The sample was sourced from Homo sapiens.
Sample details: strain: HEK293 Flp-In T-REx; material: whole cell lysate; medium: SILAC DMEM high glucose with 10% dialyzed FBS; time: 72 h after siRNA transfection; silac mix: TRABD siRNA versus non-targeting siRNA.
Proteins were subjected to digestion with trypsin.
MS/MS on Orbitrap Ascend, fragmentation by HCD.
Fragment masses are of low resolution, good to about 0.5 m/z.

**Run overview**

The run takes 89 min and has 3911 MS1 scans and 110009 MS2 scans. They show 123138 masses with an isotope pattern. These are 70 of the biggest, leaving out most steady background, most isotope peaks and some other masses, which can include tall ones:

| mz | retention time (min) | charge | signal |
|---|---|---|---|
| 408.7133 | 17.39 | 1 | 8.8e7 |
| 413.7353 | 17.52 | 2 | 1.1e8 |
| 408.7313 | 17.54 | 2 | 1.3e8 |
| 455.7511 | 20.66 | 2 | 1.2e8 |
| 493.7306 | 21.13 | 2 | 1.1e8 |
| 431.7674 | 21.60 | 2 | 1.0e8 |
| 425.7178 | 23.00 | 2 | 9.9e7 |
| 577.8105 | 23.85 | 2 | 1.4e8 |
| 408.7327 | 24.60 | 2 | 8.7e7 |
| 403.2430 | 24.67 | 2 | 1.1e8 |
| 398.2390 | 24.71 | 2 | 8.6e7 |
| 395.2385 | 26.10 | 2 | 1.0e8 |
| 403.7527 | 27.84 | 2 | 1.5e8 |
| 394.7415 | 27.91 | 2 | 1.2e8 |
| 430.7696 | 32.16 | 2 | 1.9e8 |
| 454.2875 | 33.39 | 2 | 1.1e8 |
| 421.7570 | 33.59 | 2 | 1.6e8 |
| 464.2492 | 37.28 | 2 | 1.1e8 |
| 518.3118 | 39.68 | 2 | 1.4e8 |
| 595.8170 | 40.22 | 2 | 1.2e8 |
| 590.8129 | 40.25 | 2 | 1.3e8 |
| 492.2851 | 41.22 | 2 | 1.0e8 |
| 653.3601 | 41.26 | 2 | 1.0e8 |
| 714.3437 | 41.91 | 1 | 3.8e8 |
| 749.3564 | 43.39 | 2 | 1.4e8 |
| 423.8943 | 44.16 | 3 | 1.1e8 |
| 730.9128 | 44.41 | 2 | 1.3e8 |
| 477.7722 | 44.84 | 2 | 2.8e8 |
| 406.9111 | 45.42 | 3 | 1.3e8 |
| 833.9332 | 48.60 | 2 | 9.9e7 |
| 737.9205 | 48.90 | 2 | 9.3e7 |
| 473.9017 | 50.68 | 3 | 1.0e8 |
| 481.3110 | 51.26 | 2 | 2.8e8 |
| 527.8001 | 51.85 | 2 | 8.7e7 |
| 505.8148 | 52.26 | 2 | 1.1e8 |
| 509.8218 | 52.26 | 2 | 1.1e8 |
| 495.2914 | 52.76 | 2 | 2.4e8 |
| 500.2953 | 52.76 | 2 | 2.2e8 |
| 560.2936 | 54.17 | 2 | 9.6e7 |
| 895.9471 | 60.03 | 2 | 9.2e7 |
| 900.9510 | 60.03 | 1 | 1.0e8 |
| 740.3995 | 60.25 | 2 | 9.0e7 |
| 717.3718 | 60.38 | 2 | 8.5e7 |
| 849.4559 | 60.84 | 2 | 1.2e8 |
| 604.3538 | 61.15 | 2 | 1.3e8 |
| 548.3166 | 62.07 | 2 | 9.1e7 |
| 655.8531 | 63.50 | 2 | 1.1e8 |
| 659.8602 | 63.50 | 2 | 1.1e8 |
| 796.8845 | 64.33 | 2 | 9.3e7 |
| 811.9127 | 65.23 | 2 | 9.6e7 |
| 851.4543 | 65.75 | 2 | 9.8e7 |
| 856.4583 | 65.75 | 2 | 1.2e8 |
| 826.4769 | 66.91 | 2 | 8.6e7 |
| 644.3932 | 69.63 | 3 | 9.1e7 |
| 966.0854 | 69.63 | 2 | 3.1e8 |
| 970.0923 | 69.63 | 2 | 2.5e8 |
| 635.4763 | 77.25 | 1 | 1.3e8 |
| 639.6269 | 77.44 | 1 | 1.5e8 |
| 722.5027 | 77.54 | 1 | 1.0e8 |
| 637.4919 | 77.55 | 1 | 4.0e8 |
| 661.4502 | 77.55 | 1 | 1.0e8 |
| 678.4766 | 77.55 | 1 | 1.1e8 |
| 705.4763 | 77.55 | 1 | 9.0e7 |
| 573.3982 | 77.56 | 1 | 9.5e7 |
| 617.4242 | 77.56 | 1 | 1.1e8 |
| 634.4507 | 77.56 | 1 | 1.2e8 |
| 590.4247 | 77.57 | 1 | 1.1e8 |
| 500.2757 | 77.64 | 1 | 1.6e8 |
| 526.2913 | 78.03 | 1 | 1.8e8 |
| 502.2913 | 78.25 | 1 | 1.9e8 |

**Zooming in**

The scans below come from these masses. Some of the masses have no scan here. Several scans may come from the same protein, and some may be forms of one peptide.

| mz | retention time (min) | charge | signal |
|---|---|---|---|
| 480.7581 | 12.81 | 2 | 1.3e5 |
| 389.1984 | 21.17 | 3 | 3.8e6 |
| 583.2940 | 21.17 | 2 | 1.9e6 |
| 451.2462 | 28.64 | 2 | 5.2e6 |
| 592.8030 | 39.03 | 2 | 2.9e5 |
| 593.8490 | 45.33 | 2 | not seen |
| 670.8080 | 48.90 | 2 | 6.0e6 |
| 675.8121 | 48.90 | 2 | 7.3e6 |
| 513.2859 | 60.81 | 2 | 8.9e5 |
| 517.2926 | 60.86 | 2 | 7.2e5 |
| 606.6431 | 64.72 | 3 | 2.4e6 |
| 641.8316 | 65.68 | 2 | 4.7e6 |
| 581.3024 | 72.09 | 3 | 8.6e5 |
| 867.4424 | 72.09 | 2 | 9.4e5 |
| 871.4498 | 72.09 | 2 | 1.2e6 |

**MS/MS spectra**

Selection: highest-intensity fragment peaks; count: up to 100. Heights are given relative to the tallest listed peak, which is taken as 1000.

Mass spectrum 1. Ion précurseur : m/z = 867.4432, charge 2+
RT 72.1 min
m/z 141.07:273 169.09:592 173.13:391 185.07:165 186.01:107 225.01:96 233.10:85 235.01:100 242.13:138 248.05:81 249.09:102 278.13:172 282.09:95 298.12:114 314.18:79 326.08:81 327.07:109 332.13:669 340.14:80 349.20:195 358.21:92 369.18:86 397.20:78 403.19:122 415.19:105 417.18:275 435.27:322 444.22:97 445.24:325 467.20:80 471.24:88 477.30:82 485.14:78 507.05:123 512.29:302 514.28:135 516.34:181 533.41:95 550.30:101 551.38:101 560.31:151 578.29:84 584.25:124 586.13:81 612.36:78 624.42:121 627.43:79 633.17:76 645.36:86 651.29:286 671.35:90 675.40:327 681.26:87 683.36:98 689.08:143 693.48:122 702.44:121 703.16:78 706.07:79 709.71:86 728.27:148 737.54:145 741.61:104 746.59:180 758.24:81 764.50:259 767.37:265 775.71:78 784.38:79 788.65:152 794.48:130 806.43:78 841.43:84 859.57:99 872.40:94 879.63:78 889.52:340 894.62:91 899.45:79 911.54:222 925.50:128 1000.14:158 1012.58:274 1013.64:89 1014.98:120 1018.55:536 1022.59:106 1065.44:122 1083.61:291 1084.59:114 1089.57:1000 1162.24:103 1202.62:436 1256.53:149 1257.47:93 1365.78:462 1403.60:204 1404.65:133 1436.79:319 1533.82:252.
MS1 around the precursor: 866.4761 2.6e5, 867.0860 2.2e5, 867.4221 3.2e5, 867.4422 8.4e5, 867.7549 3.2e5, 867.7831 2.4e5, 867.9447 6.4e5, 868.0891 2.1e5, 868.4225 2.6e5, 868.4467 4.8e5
Peak annotations: 173.13 = a2; 278.13 = y2; 298.12 = b3; 349.20 = y3; 369.18 = b4; 445.24 = y7++; 512.29 = y4; 514.28 = b5-H2O; 627.43 = b6-H2O; 645.36 = b6; 675.40 = y5; 683.36 = y11++; 889.52 = y7; 1018.55 = y8; 1089.57 = y9; 1202.62 = y10; 1365.78 = y11; 1436.79 = y12; 1533.82 = y13
Suggested sequence: SIPAYLAETLYYAMK
Match probability: 99%
From: Annexin A5 (ANXA5, P08758)

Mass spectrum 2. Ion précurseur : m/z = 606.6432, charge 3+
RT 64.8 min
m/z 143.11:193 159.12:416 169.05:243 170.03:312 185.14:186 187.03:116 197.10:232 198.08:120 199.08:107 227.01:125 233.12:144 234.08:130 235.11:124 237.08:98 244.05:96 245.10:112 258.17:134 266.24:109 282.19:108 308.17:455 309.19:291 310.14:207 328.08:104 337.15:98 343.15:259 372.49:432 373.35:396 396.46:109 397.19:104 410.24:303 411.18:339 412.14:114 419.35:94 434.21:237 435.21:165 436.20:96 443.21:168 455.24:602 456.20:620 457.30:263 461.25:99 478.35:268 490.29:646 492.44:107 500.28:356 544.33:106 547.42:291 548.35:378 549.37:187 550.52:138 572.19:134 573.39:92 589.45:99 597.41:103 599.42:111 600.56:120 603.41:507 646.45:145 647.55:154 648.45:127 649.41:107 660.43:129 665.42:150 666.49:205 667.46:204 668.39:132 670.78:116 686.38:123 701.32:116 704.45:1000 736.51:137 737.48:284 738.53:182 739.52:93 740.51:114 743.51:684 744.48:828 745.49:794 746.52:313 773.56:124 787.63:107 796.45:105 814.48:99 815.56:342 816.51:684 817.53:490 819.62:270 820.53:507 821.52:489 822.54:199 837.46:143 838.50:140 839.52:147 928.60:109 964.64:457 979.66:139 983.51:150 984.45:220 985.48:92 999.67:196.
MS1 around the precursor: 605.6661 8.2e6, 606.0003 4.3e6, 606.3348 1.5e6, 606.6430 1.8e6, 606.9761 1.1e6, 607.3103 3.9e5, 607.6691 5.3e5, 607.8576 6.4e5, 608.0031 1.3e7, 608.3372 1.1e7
Peak annotations: 159.12 = immonium W; 185.14 = y1; 343.15 = y3; 490.29 = y4; 603.41 = y5; 686.38 = y6-H2O; 704.45 = y6; 737.48 = y12++; 816.51 = y14++; 964.64 = y8; 983.51 = b8-H2O
Suggested sequence: WGTDEEK(+8)FITIFGTR(+10)
Match probability: 99%
From: Annexin A5 (ANXA5, P08758)

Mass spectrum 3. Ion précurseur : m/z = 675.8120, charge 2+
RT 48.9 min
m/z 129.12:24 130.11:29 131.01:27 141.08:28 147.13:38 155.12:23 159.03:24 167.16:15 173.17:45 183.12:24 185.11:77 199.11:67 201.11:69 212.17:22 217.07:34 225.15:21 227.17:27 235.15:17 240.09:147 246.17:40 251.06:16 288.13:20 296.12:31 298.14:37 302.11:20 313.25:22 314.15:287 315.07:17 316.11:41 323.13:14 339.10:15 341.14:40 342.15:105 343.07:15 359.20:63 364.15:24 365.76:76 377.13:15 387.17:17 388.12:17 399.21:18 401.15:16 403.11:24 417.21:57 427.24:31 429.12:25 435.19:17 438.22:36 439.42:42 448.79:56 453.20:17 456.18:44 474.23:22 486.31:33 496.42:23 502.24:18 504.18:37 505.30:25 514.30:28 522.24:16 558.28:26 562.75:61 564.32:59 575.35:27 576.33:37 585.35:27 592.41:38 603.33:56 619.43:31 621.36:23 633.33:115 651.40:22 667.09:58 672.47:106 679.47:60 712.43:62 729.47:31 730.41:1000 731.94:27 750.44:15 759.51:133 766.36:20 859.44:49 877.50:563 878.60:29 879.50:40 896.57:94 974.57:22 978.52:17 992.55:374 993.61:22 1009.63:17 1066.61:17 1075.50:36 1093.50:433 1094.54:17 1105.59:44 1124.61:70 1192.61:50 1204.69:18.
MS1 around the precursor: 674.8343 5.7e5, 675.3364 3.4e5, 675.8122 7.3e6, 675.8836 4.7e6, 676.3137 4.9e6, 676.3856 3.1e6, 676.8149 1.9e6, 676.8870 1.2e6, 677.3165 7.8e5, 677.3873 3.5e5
Peak annotations: 141.08 = b2-H2O; 159.03 = b2; 185.11 = y1; 240.09 = b3-H2O; 314.15 = y2; 341.14 = b4-H2O; 342.15 = b4-NH3; 359.20 = b4; 429.12 = y3; 456.18 = b5-H2O; 474.23 = b5; 558.28 = y4-H2O; 576.33 = y4; 603.33 = b6-H2O; 621.36 = b6; 633.33 = y5; 712.43 = y6-H2O; 730.41 = y6; 859.44 = y7-H2O; 877.50 = y7; 878.60 = y7 isotope; 992.55 = y8; 993.61 = y8 isotope; 1075.50 = y9-H2O; 1093.50 = y9; 1094.54 = y9 isotope; 1192.61 = y10
Suggested sequence: GTVTDFPGFDER(+10)
Match probability: 99%
From: Annexin A5 (ANXA5, P08758)

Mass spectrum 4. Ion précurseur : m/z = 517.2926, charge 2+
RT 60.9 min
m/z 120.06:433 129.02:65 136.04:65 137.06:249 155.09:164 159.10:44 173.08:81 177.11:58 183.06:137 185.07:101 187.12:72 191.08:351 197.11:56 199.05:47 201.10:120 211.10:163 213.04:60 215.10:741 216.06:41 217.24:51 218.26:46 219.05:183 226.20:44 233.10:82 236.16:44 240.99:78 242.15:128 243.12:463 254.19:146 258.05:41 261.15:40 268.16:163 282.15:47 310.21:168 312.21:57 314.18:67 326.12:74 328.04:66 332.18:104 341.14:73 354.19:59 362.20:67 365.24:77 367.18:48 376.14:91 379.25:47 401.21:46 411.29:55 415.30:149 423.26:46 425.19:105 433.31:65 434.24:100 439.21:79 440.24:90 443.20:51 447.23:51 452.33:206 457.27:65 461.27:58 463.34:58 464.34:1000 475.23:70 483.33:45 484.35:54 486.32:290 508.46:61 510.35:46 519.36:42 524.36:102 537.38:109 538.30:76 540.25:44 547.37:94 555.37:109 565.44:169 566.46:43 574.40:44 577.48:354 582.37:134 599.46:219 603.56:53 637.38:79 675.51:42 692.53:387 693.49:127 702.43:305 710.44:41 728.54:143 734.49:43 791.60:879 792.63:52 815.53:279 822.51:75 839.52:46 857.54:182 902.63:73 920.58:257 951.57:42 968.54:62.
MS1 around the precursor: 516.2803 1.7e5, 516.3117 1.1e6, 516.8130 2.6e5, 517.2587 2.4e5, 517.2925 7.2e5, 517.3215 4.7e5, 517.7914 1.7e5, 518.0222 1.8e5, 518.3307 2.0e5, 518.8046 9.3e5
Peak annotations: 120.06 = immonium F; 137.06 = y1-H2O; 155.09 = y1; 191.08 = a2; 201.10 = b2-H2O; 219.05 = b2; 242.15 = y2; 314.18 = b3-H2O; 332.18 = b3; 341.14 = y3; 423.26 = y4-NH3; 440.24 = y4; 461.27 = b4-H2O; 537.38 = y5-H2O; 555.37 = y5; 702.43 = y6; 815.53 = y7
Suggested sequence: AFLFDVVSK(+8)
Match probability: 99%
From: Ras-related GTP-binding protein C (RRAGC, Q9HB90) (or a close relative)

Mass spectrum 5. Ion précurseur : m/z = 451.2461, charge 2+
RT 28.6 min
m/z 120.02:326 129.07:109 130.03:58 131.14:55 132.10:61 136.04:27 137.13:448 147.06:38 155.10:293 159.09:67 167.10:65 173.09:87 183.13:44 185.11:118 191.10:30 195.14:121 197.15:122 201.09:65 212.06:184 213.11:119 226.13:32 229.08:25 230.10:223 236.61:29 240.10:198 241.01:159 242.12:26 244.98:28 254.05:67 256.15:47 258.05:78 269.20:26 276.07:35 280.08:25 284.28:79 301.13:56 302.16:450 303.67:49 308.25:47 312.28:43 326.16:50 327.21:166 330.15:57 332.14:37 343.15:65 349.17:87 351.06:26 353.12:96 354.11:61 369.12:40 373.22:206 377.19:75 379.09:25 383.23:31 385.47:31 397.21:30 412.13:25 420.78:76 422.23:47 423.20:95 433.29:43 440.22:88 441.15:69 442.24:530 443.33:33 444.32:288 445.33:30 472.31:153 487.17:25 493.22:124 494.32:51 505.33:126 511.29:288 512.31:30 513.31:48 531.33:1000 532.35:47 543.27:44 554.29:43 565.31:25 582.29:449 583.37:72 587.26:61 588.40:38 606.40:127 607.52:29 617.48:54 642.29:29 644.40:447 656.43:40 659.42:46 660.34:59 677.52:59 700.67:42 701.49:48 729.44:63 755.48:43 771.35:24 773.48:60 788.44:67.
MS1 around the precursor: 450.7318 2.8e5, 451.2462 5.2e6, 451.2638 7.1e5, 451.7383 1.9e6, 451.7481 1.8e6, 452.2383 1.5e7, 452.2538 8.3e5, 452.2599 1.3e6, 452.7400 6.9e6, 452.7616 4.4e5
Peak annotations: 120.02 = immonium F; 137.13 = y1-H2O; 155.10 = y1; 230.10 = a2; 240.10 = b2-H2O; 258.05 = b2; 302.16 = y2; 353.12 = b3-H2O; 373.22 = y3; 440.22 = b4-H2O; 442.24 = parent-H2O++; 444.32 = y4; 445.33 = y4 isotope; 511.29 = b5-H2O; 513.31 = y5-H2O; 531.33 = y5; 532.35 = y5 isotope; 582.29 = b6-H2O; 644.40 = y6; 729.44 = b7-H2O; 773.48 = y7
Suggested sequence: QEISAAFK(+8)
Match probability: 99%
From: Annexin A5 (ANXA5, P08758)

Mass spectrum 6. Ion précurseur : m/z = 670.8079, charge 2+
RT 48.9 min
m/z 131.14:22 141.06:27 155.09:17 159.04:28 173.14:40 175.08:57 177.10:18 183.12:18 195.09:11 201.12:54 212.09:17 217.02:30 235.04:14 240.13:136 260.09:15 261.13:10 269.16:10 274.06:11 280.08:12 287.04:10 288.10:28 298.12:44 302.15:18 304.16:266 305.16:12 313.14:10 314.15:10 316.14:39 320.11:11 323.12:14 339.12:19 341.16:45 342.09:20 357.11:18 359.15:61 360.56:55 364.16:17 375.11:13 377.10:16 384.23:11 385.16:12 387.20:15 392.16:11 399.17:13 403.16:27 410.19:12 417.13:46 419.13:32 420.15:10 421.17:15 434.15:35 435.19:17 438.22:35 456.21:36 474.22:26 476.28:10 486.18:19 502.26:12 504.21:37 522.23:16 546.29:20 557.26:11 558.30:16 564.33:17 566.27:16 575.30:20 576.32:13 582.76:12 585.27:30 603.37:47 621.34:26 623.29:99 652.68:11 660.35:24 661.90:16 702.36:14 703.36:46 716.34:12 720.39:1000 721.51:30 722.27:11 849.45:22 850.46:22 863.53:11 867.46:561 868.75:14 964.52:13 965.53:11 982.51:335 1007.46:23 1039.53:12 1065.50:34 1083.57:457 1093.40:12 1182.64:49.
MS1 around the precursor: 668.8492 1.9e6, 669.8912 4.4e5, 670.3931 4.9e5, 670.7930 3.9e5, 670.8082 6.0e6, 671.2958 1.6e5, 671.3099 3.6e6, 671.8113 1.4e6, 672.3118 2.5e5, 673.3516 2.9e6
Relative to scan 3, this peptide measures about 10.01 Da lighter. Recurring here: that scan's b2, b4, b5 and b6. Moved by the same mass: scan 3's y1 to 175.08, y2 to 304.16, y3 to 419.13, y5 to 623.29, y6 to 720.39.
Peak annotations: 131.14 = a2; 141.06 = b2-H2O; 159.04 = b2; 175.08 = y1; 240.13 = b3-H2O; 304.16 = y2; 341.16 = b4-H2O; 359.15 = b4; 419.13 = y3; 420.15 = y3 isotope; 434.15 = y7++; 456.21 = b5-H2O; 474.22 = b5; 603.37 = b6-H2O; 621.34 = b6; 623.29 = y5; 703.36 = y6-NH3; 720.39 = y6; 721.51 = y6 isotope; 849.45 = y7-H2O; 850.46 = y7-NH3; 867.46 = y7; 982.51 = y8; 1065.50 = y9-H2O; 1083.57 = y9; 1182.64 = y10
Suggested sequence: GTVTDFPGFDER
Match probability: 99%
From: Annexin A5 (ANXA5, P08758)

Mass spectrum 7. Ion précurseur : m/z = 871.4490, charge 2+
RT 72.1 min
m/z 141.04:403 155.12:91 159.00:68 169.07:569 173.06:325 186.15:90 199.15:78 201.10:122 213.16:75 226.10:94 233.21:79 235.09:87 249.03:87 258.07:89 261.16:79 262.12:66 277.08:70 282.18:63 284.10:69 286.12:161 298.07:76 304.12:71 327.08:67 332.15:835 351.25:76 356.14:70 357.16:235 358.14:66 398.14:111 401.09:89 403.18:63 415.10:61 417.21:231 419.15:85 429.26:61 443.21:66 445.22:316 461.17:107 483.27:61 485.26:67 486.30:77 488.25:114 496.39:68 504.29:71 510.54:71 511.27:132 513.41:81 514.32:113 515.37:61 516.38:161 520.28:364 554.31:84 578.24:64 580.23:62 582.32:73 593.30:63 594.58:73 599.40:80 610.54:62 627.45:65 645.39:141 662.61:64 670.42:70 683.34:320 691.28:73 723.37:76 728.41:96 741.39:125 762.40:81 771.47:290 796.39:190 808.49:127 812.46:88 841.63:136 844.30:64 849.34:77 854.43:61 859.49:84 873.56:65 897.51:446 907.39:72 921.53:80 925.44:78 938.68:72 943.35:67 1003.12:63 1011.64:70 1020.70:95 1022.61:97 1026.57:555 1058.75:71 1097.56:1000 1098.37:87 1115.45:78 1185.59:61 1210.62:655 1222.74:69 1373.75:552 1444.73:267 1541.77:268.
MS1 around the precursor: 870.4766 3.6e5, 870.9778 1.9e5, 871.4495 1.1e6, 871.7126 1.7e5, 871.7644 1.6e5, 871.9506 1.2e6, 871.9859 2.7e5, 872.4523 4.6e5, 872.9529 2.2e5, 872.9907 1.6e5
Relative to scan 1, the neutral mass is about 8.01 Da heavier. Recurring here: that scan's b3 and b6. Moved by the same mass: that scan's y2 to 286.12, y3 to 357.16, y4 to 520.28, y5 to 683.34, y7 to 897.51.
Peak annotations: 155.12 = y1; 173.06 = a2; 201.10 = b2; 286.12 = y2; 298.07 = b3; 351.25 = b4-H2O; 357.16 = y3; 358.14 = y3 isotope; 504.29 = a5; 514.32 = b5-H2O; 520.28 = y4; 627.45 = b6-H2O; 645.39 = b6; 683.34 = y5; 762.40 = y13-H2O++; 771.47 = y13++; 796.39 = y6; 897.51 = y7; 1026.57 = y8; 1097.56 = y9; 1098.37 = y9 isotope; 1210.62 = y10; 1222.74 = b11; 1373.75 = y11; 1444.73 = y12; 1541.77 = y13
Suggested sequence: SIPAYLAETLYYAMK(+8)
Match probability: 99%
From: Annexin A5 (ANXA5, P08758)

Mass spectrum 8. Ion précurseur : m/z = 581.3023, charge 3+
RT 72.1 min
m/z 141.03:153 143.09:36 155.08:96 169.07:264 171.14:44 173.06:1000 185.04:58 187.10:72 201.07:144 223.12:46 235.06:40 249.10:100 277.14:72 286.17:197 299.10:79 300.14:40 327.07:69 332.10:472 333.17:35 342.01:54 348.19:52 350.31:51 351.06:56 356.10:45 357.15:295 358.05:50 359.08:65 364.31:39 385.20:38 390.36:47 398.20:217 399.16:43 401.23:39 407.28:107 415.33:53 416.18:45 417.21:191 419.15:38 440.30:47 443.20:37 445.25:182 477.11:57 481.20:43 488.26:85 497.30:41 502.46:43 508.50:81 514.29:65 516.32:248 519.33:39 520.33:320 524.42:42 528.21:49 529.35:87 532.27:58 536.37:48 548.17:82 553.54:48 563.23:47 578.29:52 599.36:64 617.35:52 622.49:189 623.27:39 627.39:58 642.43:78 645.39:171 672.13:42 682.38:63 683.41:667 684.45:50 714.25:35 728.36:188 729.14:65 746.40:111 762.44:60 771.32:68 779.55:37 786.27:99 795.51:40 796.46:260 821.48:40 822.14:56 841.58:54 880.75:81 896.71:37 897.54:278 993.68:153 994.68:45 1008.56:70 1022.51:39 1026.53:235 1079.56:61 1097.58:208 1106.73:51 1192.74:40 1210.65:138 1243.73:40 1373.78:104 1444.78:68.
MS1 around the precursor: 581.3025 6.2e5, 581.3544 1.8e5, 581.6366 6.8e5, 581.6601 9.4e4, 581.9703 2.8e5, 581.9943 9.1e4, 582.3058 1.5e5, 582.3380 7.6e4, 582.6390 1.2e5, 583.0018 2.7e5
The same neutral mass as scan 7, at another charge and at about the same time. Recurring here: scan 7's y5, y6, y7, y8, y9, y10, y11 and y12.
Peak annotations: 155.08 = y1; 173.06 = a2; 201.07 = b2; 286.17 = y2; 357.15 = y3; 358.05 = y3 isotope; 520.33 = y4; 532.27 = b5; 627.39 = b6-H2O; 645.39 = b6; 683.41 = y5; 796.46 = y6; 897.54 = y7; 1008.56 = y8-H2O; 1026.53 = y8; 1079.56 = y9-H2O; 1097.58 = y9; 1210.65 = y10; 1373.78 = y11; 1444.78 = y12
Suggested sequence: SIPAYLAETLYYAMK(+8)
Match probability: 99%
From: Annexin A5 (ANXA5, P08758)

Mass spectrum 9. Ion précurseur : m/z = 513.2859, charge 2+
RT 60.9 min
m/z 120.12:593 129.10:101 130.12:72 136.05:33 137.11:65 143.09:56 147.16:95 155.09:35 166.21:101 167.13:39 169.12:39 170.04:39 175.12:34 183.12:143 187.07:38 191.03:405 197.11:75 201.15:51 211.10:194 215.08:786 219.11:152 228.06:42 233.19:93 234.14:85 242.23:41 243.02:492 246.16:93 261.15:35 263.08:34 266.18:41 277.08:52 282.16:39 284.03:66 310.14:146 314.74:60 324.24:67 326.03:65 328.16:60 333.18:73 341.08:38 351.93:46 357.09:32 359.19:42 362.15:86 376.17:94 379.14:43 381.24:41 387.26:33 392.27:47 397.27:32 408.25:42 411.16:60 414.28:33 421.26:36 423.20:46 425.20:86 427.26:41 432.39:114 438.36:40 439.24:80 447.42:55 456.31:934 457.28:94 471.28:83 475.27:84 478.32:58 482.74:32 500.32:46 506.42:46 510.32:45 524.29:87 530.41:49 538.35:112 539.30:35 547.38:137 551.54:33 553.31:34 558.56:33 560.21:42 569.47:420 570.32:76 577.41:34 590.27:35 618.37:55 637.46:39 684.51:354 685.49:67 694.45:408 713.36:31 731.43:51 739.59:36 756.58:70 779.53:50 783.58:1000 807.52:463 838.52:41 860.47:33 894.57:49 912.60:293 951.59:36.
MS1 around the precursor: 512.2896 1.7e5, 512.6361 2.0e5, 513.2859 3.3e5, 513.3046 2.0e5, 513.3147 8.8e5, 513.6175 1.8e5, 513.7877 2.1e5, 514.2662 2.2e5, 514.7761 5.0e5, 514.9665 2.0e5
Against scan 4, the neutral mass is about 8.01 Da lighter. Recurring here: scan 4's b2. Shifted by that mass: that scan's y1 to 147.16, y3 to 333.18, y4 to 432.39, y5 to 547.38, y6 to 694.45.
Peak annotations: 120.12 = immonium F; 129.10 = y1-H2O; 147.16 = y1; 191.03 = a2; 201.15 = b2-H2O; 219.11 = b2; 333.18 = y3; 414.28 = y4-H2O; 432.39 = y4; 547.38 = y5; 694.45 = y6; 807.52 = y7
Suggested sequence: AFLFDVVSK
Match probability: 99%
From: Ras-related GTP-binding protein C (RRAGC, Q9HB90) (or a close relative)

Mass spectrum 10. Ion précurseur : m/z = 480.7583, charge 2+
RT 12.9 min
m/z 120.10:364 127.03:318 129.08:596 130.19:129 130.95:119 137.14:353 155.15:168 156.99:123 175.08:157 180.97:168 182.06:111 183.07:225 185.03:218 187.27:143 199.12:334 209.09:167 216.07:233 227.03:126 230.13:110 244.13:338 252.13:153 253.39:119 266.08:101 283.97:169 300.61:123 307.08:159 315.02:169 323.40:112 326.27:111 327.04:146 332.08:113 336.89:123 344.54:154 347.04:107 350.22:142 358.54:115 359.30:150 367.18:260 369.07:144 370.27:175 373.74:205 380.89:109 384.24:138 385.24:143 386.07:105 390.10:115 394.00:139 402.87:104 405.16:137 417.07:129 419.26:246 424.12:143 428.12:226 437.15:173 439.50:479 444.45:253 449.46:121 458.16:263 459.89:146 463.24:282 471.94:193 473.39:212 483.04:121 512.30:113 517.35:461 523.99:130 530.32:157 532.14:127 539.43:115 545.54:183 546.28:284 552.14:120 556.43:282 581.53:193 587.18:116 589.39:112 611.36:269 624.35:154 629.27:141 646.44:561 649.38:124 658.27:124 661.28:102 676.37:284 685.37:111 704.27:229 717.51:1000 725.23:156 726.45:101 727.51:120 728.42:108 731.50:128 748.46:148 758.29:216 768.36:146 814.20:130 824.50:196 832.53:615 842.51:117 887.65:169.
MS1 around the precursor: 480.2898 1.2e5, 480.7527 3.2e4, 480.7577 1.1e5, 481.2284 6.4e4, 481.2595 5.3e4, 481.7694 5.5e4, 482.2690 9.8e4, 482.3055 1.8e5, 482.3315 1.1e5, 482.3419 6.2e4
Peak annotations: 129.08 = b1; 216.07 = a2; 244.13 = b2; 471.94 = parent-H2O++; 517.35 = y4; 646.44 = y5; 658.27 = b6; 717.51 = y6; 832.53 = y7
Suggested sequence: (cam)-ADAETLRK
Match probability: 80%
Other candidates: AD(cam)AETLRK (5%)
From: Annexin A5 (ANXA5, P08758)

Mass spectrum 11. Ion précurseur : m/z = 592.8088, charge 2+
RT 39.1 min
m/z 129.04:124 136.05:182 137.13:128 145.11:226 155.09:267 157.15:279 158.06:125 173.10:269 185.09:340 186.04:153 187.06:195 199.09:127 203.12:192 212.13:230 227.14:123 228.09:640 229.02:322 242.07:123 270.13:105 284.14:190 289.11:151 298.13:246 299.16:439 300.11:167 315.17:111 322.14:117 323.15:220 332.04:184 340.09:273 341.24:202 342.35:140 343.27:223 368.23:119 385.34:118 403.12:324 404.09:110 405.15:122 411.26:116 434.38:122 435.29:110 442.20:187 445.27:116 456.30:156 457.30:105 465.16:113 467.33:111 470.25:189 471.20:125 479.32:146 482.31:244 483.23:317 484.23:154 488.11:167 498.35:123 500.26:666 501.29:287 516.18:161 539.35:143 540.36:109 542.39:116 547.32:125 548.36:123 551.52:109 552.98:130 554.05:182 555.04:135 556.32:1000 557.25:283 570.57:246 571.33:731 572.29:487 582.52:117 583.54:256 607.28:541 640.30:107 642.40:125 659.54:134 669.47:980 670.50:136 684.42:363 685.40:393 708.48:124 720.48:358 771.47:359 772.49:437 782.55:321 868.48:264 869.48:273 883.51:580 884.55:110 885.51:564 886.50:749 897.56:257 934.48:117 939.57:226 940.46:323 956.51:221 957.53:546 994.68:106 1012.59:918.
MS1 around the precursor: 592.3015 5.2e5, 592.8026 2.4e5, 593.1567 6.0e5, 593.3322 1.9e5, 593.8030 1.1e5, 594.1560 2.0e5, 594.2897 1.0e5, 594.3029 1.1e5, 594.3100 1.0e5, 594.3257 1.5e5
Peak annotations: 145.11 = a2; 155.09 = b2-H2O; 173.10 = b2; 185.09 = y1; 242.07 = y2; 270.13 = b3-H2O; 343.27 = y3; 403.12 = b4; 404.09 = b4 isotope; 442.20 = y4; 516.18 = b5; 539.35 = y5-NH3; 556.32 = y5; 557.25 = y5 isotope; 669.47 = y6; 670.50 = y6 isotope; 782.55 = y7; 897.56 = y8; 1012.59 = y9
Suggested sequence: ATDDLINVTGR(+10)
Match probability: 99%
From: Lariat debranching enzyme (DBR1, Q9UK59)

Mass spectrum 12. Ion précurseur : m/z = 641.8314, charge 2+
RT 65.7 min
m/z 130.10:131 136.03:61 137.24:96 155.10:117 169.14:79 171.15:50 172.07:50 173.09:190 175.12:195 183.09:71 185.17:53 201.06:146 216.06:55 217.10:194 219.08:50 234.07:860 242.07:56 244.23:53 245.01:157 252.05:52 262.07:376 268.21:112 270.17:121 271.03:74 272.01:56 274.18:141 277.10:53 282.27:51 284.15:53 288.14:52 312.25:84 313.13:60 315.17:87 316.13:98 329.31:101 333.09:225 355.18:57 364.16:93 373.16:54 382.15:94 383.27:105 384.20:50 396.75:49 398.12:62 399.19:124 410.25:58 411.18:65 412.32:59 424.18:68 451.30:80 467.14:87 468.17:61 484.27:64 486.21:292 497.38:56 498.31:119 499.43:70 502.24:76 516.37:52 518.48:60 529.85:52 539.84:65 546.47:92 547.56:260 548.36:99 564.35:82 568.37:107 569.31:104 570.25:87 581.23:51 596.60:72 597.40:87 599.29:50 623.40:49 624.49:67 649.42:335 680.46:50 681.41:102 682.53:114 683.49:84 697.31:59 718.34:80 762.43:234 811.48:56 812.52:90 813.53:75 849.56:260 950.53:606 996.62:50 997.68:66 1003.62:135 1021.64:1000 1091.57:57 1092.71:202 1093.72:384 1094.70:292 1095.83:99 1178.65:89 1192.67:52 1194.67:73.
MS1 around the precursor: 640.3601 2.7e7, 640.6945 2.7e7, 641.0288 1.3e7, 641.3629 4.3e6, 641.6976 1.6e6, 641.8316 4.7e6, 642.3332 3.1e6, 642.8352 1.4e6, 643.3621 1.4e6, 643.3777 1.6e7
Peak annotations: 136.03 = immonium Y; 155.10 = y1; 234.07 = a2; 244.23 = b2-H2O; 245.01 = b2-NH3; 262.07 = b2; 268.21 = y2; 315.17 = b3-H2O; 316.13 = b3-NH3; 333.09 = b3; 382.15 = y3-NH3 or y6++; 399.19 = y3; 486.21 = y4; 649.42 = y5; 762.43 = y6; 849.56 = y7; 950.53 = y8; 1021.64 = y9
Suggested sequence: NFATSLYSMIK(+8)
Match probability: 99%
From: Annexin A5 (ANXA5, P08758)

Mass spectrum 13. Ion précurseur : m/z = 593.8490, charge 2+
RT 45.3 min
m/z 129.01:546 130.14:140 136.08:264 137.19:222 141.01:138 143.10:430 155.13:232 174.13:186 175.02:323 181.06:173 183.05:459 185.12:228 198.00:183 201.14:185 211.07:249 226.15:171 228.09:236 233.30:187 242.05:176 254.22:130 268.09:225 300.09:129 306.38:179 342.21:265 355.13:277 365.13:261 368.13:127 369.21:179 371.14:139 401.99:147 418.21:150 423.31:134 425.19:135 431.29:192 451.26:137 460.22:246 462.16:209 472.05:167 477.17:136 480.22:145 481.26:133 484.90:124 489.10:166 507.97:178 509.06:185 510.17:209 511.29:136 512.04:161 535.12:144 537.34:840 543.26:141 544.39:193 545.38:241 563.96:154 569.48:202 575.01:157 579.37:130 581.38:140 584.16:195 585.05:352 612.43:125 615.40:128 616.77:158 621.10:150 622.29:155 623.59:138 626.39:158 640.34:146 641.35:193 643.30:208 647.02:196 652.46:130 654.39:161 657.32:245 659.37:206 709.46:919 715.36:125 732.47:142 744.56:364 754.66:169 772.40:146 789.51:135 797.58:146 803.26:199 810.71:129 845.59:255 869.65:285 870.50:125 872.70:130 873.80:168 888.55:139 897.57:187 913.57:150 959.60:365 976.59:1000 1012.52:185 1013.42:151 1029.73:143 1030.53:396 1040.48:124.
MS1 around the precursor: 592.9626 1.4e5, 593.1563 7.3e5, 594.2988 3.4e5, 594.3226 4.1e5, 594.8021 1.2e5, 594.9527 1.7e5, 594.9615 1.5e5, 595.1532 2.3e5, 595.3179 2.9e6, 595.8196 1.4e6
Peak annotations: 136.08 = immonium Y; 155.13 = y1; 211.07 = b2-NH3; 228.09 = b2; 342.21 = b3; 425.19 = b4-H2O; 431.29 = y3; 537.34 = y9++; 544.39 = y4; 585.05 = parent-H2O++; 626.39 = y5-NH3 or b6-NH3; 643.30 = b6; 744.56 = y6; 845.59 = y7; 959.60 = y8
Suggested sequence: LNNTTVLYLK(+8)
Match probability: 99%
From: Ras-related GTP-binding protein C (RRAGC, Q9HB90) (or a close relative)

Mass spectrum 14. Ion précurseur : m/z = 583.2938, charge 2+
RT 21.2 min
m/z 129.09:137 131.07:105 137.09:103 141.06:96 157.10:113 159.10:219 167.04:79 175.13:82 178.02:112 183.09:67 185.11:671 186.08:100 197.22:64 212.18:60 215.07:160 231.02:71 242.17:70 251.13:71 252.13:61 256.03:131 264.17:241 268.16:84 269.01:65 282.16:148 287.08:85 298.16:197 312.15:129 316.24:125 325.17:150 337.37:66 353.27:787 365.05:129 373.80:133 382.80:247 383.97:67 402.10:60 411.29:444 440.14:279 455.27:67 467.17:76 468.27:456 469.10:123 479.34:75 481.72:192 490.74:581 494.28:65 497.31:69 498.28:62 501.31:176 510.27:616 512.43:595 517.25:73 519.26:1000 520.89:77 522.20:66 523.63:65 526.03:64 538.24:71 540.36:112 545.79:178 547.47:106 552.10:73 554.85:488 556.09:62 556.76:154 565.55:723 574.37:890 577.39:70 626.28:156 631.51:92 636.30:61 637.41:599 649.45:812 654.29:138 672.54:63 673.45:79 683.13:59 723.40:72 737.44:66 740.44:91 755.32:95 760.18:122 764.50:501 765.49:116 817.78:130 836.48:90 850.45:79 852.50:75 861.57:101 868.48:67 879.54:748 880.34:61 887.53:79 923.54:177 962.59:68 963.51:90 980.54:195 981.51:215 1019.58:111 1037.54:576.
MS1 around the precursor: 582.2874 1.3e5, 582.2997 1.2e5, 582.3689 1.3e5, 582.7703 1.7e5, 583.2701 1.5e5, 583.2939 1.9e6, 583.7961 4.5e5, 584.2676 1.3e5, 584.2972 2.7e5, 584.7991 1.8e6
Peak annotations: 129.09 = b2; 185.11 = y1; 186.08 = b3; 287.08 = b4; 298.16 = y2; 382.80 = y6++; 402.10 = b5; 411.29 = y3; 490.74 = y8++; 494.28 = y4-H2O; 512.43 = y4; 517.25 = b6; 519.26 = y9++; 554.85 = y10++; 574.37 = parent-H2O++; 626.28 = a7; 636.30 = b7-H2O; 649.45 = y5; 654.29 = b7; 737.44 = b8-H2O; 755.32 = b8; 764.50 = y6; 765.49 = y6 isotope; 850.45 = b9-H2O; 868.48 = b9; 879.54 = y7; 880.34 = y7 isotope; 962.59 = y8-H2O; 963.51 = b10-H2O or y8-NH3; 980.54 = y8; 981.51 = b10; 1019.58 = y9-H2O; 1037.54 = y9
Suggested sequence: GAGTDDHTLIR(+10)
Match probability: 99%
From: Annexin A5 (ANXA5, P08758)

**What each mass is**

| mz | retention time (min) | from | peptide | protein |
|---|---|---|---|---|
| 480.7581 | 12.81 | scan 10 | (cam)-ADAETLRK (site uncertain) | ANXA5 |
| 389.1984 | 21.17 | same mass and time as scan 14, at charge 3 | GAGTDDHTLIR(+10) | ANXA5 |
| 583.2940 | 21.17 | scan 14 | GAGTDDHTLIR(+10) | ANXA5 |
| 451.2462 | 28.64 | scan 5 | QEISAAFK(+8) | ANXA5 |
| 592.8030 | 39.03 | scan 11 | ATDDLINVTGR(+10) | DBR1 |
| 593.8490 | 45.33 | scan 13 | LNNTTVLYLK(+8) | RRAGC (or a close relative) |
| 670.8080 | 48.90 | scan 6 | GTVTDFPGFDER | ANXA5 |
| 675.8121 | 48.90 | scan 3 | GTVTDFPGFDER(+10) | ANXA5 |
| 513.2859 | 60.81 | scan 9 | AFLFDVVSK | RRAGC (or a close relative) |
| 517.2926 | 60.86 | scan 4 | AFLFDVVSK(+8) | RRAGC (or a close relative) |
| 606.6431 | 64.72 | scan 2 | WGTDEEK(+8)FITIFGTR(+10) | ANXA5 |
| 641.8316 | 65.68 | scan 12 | NFATSLYSMIK(+8) | ANXA5 |
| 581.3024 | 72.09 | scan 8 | SIPAYLAETLYYAMK(+8) | ANXA5 |
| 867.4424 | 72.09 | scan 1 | SIPAYLAETLYYAMK | ANXA5 |
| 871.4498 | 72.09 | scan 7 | SIPAYLAETLYYAMK(+8) | ANXA5 |

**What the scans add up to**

- Scans 1, 2, 3, 5, 6, 7, 8, 10, 12 and 14: 7 peptides of Annexin A5 (ANXA5, P08758). These scans cover residues 7-26, 51-58, 187-201, 246-271 and 291-301 of its 320 residues.
- Scans 4, 9 and 13: 2 peptides of Ras-related GTP-binding protein C (RRAGC, Q9HB90). These scans cover residues 259-267 and 320-329 of its 399 residues. Each could also come from a close relative.